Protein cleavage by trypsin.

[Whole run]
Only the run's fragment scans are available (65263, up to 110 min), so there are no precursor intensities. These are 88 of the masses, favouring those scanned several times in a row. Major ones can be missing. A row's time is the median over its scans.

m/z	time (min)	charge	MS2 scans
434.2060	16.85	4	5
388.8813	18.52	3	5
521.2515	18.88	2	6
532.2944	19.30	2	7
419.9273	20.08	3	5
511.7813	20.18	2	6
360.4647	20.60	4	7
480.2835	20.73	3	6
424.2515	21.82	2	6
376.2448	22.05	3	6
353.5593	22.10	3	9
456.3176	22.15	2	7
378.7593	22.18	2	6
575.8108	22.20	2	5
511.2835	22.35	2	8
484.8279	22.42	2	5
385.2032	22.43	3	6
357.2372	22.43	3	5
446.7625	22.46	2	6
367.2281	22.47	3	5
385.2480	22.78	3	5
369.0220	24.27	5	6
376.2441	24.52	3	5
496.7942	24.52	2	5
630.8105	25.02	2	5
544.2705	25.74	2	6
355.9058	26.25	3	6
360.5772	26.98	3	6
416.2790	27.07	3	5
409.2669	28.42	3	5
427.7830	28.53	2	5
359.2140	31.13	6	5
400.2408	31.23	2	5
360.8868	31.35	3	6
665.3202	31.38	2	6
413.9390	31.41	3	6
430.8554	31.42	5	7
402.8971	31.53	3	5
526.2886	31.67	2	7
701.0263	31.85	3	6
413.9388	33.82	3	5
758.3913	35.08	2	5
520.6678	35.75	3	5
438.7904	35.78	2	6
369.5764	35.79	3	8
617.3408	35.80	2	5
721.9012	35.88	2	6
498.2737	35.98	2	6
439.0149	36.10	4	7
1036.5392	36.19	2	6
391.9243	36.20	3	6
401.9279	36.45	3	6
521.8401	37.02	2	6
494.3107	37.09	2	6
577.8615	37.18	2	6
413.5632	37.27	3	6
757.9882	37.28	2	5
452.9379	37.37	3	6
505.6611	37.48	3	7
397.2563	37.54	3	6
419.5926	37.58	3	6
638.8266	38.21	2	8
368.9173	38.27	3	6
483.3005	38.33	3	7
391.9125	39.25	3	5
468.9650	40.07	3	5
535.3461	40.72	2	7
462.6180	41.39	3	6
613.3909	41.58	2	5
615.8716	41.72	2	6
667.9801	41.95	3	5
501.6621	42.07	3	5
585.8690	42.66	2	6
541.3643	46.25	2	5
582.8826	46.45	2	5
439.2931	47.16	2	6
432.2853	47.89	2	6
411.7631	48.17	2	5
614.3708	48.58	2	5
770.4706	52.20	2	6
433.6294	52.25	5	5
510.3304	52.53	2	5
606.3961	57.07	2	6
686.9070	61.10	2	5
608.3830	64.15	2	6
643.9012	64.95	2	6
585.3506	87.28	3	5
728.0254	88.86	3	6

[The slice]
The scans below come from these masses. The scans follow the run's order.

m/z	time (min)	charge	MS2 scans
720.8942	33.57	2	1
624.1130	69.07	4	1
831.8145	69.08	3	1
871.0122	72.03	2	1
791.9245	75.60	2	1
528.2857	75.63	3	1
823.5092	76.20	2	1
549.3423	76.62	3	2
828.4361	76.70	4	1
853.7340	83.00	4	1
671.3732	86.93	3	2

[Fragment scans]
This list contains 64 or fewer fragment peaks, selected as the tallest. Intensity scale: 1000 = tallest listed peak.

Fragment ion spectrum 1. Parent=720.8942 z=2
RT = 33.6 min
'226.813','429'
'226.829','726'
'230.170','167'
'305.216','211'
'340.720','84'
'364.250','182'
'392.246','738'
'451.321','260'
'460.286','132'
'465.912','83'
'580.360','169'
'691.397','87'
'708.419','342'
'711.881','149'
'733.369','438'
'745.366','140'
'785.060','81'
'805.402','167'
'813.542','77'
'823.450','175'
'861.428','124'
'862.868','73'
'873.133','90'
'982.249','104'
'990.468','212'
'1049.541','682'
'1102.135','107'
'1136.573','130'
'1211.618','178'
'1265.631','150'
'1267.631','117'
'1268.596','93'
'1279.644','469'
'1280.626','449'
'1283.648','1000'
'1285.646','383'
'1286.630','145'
Peak labels:
451.321 y1 +K(tmtpro)
580.360 y2 +E
708.419 y3 +Q
823.450 y4 +D
1049.541 y6 +PE
392.246 b1 +(tmtpro)-S
733.369 b4 +PED
861.428 b5 +Q
990.468 b6 +E
691.397 y3-NH3
364.250 a1
711.881 prec-H2O 2+
305.216 whole tag
Peptide call: (tmtpro)-SPEDQEK(tmtpro)
Conf.: near certain

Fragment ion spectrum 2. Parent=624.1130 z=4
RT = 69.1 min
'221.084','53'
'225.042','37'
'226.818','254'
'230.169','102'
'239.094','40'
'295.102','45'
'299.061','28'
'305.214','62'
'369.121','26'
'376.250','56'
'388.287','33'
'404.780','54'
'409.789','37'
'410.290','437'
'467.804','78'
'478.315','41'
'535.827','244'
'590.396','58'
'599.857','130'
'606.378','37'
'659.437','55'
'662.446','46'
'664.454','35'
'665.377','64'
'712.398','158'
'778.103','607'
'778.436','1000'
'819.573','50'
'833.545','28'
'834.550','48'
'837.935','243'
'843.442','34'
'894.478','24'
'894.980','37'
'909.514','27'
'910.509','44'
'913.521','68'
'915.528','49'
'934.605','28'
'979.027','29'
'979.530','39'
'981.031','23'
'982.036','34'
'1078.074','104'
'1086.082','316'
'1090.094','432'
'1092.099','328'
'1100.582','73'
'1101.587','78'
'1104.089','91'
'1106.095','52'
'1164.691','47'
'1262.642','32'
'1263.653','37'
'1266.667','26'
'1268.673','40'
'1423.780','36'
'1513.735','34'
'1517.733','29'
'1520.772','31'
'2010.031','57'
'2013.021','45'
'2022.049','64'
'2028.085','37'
Peak labels:
819.573 y4
410.290 y4 2+
934.605 y5 +D
467.804 y5 2+
1164.691 y7 +TE
1423.780 y9 +QM
712.398 y9 2+
843.442 y11 2+ +FD
376.250 b1 +(tmtpro)-A
404.780 b2 2+ +K(tmtpro)
478.315 b3 2+ +F
535.827 b4 2+ +D
599.857 b5 2+ +Q
665.377 b6 2+ +M
837.935 b9 2+ +TED
894.478 b10 2+ +L
590.396 y2-NH3
305.214 whole tag
894.980 b10 2+ iso1
Peptide call: (tmtpro)-AK(tmtpro)FDQMTEDLVK(tmtpro)R
Conf.: near certain

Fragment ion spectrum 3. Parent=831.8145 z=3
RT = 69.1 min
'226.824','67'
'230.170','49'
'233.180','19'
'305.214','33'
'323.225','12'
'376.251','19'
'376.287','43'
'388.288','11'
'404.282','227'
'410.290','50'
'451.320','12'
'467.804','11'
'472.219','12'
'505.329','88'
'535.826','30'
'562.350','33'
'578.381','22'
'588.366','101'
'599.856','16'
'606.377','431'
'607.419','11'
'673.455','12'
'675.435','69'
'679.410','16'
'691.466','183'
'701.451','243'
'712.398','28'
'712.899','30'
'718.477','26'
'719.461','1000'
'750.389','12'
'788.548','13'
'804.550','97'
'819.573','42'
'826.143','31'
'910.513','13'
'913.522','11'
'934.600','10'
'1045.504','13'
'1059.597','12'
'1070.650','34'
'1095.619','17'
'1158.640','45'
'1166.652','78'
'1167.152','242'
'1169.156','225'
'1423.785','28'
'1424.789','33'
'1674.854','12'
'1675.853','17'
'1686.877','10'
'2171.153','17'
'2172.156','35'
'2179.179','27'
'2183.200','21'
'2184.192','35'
The same neutral mass as scan 2, at another charge and at about the same time. The peaks in common include scan 2's b4 2+, b5 2+, y4, y4 2+, y5, y5 2+, y9 and y9 2+.
Peak labels:
607.419 y2 +K(tmtpro)R
819.573 y4 +LV
410.290 y4 2+
934.600 y5 +D
467.804 y5 2+
1423.785 y9
712.398 y9 2+
1059.597 y12 2+ +K(tmtpro)FD
376.251 b1 +(tmtpro)-A
1070.650 b4 +K(tmtpro)FD
535.826 b4 2+
599.856 b5 2+ +Q
1674.854 b9
826.143 prec-NH3 3+
305.214 whole tag
712.899 y9 2+ iso1
1424.789 y9 iso1
1675.853 b9 iso1
Peptide call: (tmtpro)-AK(tmtpro)FDQMTEDLVK(tmtpro)R
Conf.: very likely

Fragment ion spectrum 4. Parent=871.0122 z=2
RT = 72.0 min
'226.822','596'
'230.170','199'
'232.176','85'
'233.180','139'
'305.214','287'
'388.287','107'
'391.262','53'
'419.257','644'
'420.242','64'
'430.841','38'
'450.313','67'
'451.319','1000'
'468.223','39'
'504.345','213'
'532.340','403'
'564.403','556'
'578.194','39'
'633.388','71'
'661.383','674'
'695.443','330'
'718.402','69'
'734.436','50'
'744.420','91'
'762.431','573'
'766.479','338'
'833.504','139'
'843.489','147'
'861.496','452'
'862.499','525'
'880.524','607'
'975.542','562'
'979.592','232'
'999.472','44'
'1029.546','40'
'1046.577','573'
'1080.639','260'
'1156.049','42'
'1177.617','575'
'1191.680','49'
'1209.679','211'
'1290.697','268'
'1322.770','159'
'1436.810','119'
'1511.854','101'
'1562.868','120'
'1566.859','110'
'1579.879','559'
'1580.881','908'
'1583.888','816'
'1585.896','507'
Peak labels:
451.319 y1 +K(tmtpro)
564.403 y2 +L
695.443 y3 +M
766.479 y4 +A
880.524 y5 +N
979.592 y6 +V
1080.639 y7 +T
1209.679 y8 +E
1322.770 y9 +I
419.257 b1 +(tmtpro)-N
532.340 b2 +I
661.383 b3 +E
762.431 b4 +T
861.496 b5 +V
975.542 b6 +N
1046.577 b7 +A
1177.617 b8 +M
1290.697 b9 +L
1191.680 y8-H2O
744.420 b4-H2O
843.489 b5-H2O
1029.546 b7-NH3
391.262 a1
504.345 a2
633.388 a3
734.436 a4
833.504 a5
862.499 prec-NH3 2+
305.214 whole tag
Peptide call: (tmtpro)-NIETVNAMLK(tmtpro)
Conf.: near certain

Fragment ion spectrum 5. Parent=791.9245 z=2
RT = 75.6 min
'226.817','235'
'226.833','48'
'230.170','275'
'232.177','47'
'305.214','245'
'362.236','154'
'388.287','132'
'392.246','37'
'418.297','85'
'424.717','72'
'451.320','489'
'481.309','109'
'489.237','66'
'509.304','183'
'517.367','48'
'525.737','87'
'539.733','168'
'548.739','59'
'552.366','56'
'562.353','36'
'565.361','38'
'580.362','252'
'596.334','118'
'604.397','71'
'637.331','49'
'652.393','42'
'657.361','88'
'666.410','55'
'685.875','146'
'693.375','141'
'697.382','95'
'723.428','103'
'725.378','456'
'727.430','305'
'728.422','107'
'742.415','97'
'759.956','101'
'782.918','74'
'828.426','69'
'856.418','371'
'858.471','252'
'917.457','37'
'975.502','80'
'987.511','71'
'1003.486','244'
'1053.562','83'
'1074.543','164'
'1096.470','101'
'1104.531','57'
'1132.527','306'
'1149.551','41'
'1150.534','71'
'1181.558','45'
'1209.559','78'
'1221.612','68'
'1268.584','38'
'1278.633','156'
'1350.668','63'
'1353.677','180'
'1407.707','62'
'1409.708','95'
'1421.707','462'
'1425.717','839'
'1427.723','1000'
Peak labels:
451.320 y1 +K(tmtpro)
580.362 y2 +E
727.430 y3 +F
858.471 y4 +M
987.511 y5 +E
1074.543 y6 +S
1221.612 y7 +F
362.236 b1 +(tmtpro)-G
509.304 b2 +F
596.334 b3 +S
725.378 b4 +E
856.418 b5 +M
1003.486 b6 +F
1132.527 b7 +E
562.353 y2-H2O
481.309 a2
697.382 a4
828.426 a5
1104.531 a7
782.918 prec-H2O 2+
305.214 whole tag
Peptide call: (tmtpro)-GFSEMFEK(tmtpro)
Conf.: near certain

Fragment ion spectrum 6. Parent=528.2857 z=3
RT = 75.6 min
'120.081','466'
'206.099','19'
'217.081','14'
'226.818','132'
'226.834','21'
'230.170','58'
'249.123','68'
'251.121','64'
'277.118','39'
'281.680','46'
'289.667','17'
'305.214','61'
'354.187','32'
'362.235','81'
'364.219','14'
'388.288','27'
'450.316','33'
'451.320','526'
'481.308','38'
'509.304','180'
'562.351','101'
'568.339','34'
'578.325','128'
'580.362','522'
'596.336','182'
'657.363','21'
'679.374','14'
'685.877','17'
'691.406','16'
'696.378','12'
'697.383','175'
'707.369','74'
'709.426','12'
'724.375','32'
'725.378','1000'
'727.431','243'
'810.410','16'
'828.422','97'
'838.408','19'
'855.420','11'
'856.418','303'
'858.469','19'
The same neutral mass as scan 5, in a different charge state and at about the same time. Recurring here: scan 5's b2, b3, b4, b5, y1, y2, y3 and y4.
Peak labels:
451.320 y1 +K(tmtpro)
580.362 y2 +E
727.431 y3 +F
364.219 y3 2+
858.469 y4 +M
362.235 b1 +(tmtpro)-G
509.304 b2 +F
596.336 b3 +S
725.378 b4 +E
856.418 b5 +M
562.351 y2-H2O
281.680 y2-H2O 2+
709.426 y3-H2O
578.325 b3-H2O
707.369 b4-H2O
838.408 b5-H2O
481.308 a2
568.339 a3
697.383 a4
828.422 a5
217.081 internal SE
249.123 internal FE-CO
277.118 internal FE
120.081 imm F
305.214 whole tag
Peptide call: (tmtpro)-GFSEMFEK(tmtpro)
Conf.: near certain

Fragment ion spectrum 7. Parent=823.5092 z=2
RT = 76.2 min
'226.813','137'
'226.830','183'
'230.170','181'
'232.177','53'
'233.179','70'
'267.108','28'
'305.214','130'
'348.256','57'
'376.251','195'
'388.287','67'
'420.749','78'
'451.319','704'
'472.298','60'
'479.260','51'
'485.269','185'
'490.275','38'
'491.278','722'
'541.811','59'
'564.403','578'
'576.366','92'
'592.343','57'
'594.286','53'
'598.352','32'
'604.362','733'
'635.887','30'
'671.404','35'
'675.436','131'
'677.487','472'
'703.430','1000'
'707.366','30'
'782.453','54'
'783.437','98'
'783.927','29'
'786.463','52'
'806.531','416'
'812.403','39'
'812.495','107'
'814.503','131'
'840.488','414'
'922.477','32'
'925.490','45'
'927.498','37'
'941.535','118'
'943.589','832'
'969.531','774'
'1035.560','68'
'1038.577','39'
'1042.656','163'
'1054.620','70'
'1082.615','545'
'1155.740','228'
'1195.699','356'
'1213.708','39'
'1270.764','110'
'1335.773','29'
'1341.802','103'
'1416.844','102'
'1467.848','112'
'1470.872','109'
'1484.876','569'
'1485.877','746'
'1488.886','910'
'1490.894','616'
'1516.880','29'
Peak labels:
451.319 y1 +K(tmtpro)
564.403 y2 +L
677.487 y3 +I
806.531 y4 +E
943.589 y5 +H
472.298 y5 2+
1042.656 y6 +V
1155.740 y7 +L
1270.764 y8 +D
635.887 y8 2+
376.251 b1 +(tmtpro)-A
491.278 b2 +D
604.362 b3 +L
703.430 b4 +V
840.488 b5 +H
420.749 b5 2+
969.531 b6 +E
485.269 b6 2+
1082.615 b7 +I
541.811 b7 2+
1195.699 b8 +L
598.352 b8 2+
348.256 a1
576.366 a3
675.436 a4
812.495 a5
941.535 a6
1054.620 a7
814.503 prec-H2O 2+
267.108 internal HE
479.260 internal LVHE
305.214 whole tag
Peptide call: (tmtpro)-ADLVHEILK(tmtpro)
Conf.: near certain

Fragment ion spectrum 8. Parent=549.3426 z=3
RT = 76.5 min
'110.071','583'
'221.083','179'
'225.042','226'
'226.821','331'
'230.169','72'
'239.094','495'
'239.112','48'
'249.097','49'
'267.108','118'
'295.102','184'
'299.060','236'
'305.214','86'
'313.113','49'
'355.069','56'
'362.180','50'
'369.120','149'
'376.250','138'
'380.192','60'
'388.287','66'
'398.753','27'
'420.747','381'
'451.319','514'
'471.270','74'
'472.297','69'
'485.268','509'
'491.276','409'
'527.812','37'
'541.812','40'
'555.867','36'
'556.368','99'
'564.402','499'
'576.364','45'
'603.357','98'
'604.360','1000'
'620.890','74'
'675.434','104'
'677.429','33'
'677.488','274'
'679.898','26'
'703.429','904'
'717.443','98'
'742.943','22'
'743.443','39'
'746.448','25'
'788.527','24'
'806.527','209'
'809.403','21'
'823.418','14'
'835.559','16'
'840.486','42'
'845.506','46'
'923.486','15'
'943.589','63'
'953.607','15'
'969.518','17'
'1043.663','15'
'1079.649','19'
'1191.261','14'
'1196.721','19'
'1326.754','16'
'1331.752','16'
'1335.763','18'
Same neutral mass as scan 7, in a different charge state and at about the same time. The peaks in common include that scan's b6 2+, b7 2+, y1, y2, y3, y4, y5 and y5 2+.
Peak labels:
451.319 y1 +K(tmtpro)
564.402 y2 +L
677.488 y3 +I
806.527 y4 +E
943.589 y5 +H
472.297 y5 2+
376.250 b1 +(tmtpro)-A
491.276 b2 +D
604.360 b3 +L
703.429 b4 +V
840.486 b5 +H
420.747 b5 2+
485.268 b6 2+ +E
541.812 b7 2+ +I
576.364 a3
675.434 a4
239.112 internal HE-CO
249.097 internal HE-H2O
267.108 internal HE
362.180 internal HEI-H2O
380.192 internal HEI
110.071 imm H
305.214 whole tag
Peptide call: (tmtpro)-ADLVHEILK(tmtpro)
Conf.: near certain

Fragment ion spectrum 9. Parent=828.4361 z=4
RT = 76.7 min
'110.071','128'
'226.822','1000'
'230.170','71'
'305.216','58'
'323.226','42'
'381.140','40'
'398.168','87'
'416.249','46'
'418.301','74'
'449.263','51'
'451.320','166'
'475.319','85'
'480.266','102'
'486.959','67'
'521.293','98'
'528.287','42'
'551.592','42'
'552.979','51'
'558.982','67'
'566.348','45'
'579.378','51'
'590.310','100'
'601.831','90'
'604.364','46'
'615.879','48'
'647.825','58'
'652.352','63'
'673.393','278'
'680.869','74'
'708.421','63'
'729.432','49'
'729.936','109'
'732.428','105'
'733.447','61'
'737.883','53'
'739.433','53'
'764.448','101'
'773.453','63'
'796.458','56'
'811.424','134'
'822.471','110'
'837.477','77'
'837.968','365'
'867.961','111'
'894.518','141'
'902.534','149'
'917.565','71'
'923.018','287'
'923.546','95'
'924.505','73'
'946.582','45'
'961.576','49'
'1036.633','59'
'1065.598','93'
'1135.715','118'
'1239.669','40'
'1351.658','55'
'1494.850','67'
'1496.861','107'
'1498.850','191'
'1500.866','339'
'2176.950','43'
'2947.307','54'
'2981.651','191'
Peak labels:
451.320 y1 +K(tmtpro)
579.378 y2 +Q
708.421 y3 +E
822.471 y4 +N
480.266 y5 2+ +H
590.310 y7 2+ +GY
475.319 b2 +(tmtpro)-AV
604.364 b3 +E
732.428 b4 +Q
902.534 b6 +VA
1065.598 b7 +Y
601.831 b8 2+ +H
652.352 b9 2+ +T
680.869 b10 2+ +G
737.883 b11 2+ +N
811.424 b12 2+ +F
867.961 b13 2+ +L
924.505 b14 2+ +L
110.071 imm H
305.216 whole tag
Peptide call: (tmtpro)-AVEQVAYHTGNFLLIGNGYHNEQK(tmtpro)
Conf.: very likely

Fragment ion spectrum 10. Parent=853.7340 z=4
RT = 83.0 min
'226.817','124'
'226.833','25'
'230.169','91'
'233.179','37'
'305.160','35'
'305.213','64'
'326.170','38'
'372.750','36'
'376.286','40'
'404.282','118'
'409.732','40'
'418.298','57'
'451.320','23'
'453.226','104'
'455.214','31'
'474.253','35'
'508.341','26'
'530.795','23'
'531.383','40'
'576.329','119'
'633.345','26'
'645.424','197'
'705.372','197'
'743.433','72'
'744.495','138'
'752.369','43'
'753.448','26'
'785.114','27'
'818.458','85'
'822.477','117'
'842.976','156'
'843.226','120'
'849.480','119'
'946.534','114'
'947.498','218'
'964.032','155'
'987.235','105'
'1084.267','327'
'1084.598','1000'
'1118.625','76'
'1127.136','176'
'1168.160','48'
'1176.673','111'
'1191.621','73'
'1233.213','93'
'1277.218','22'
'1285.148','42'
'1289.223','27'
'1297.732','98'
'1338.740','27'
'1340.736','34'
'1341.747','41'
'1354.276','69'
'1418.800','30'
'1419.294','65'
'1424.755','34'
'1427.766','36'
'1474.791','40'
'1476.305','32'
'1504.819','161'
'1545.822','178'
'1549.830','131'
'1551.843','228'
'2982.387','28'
Peak labels:
453.226 y3 +MFR
752.369 y6 +GIE
1176.673 y18 2+
1233.213 y19 2+ +I
822.477 y19 3+
1297.732 y20 2+ +E
1354.276 y21 2+ +I
1418.800 y22 2+ +E
1476.305 y23 2+ +D
1504.819 y24 2+ +G
404.282 b1 +(tmtpro)-V
576.329 b3 +GD
705.372 b4 +E
818.458 b5 +I
947.498 b6 +E
753.448 b15 3+
987.235 b22 3+
305.160 y2-NH3
1168.160 y18-NH3 2+
1289.223 y20-NH3 2+
376.286 a1
305.213 whole tag
1419.294 y22 2+ iso1
Peptide call: (tmtpro)-VGDEIEIIGIRPTQK(tmtpro)TTVTGIEMFR
Conf.: very likely

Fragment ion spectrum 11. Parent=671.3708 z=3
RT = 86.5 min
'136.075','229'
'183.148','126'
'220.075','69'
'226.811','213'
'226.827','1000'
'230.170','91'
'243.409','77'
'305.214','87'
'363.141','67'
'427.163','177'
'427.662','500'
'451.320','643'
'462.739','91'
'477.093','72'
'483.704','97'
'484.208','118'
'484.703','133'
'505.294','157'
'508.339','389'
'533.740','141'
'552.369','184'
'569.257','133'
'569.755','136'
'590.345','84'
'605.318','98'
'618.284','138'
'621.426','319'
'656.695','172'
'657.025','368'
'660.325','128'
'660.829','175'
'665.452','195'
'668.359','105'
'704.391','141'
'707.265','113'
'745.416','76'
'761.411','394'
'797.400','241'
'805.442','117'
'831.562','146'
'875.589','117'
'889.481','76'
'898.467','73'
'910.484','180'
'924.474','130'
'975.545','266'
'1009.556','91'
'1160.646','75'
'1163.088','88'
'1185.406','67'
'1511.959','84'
Peak labels:
605.318 y5
704.391 y6 +V
805.442 y7 +T
975.545 y9 +GL
590.345 b3 +(tmtpro)-GDI
761.411 b5 +GN
924.474 b6 +Y
136.075 imm Y
305.214 whole tag
Peptide call: (tmtpro)-GDIGNYLGLTVETISR
Conf.: very likely

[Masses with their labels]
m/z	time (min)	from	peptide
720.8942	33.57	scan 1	(tmtpro)-SPEDQEK(tmtpro)
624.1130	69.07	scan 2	(tmtpro)-AK(tmtpro)FDQMTEDLVK(tmtpro)R
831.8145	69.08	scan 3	(tmtpro)-AK(tmtpro)FDQMTEDLVK(tmtpro)R
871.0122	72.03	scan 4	(tmtpro)-NIETVNAMLK(tmtpro)
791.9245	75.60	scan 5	(tmtpro)-GFSEMFEK(tmtpro)
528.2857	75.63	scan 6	(tmtpro)-GFSEMFEK(tmtpro)
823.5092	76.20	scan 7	(tmtpro)-ADLVHEILK(tmtpro)
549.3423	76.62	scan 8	(tmtpro)-ADLVHEILK(tmtpro)
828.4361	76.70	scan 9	(tmtpro)-AVEQVAYHTGNFLLIGNGYHNEQK(tmtpro)
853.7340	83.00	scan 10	(tmtpro)-VGDEIEIIGIRPTQK(tmtpro)TTVTGIEMFR
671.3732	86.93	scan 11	(tmtpro)-GDIGNYLGLTVETISR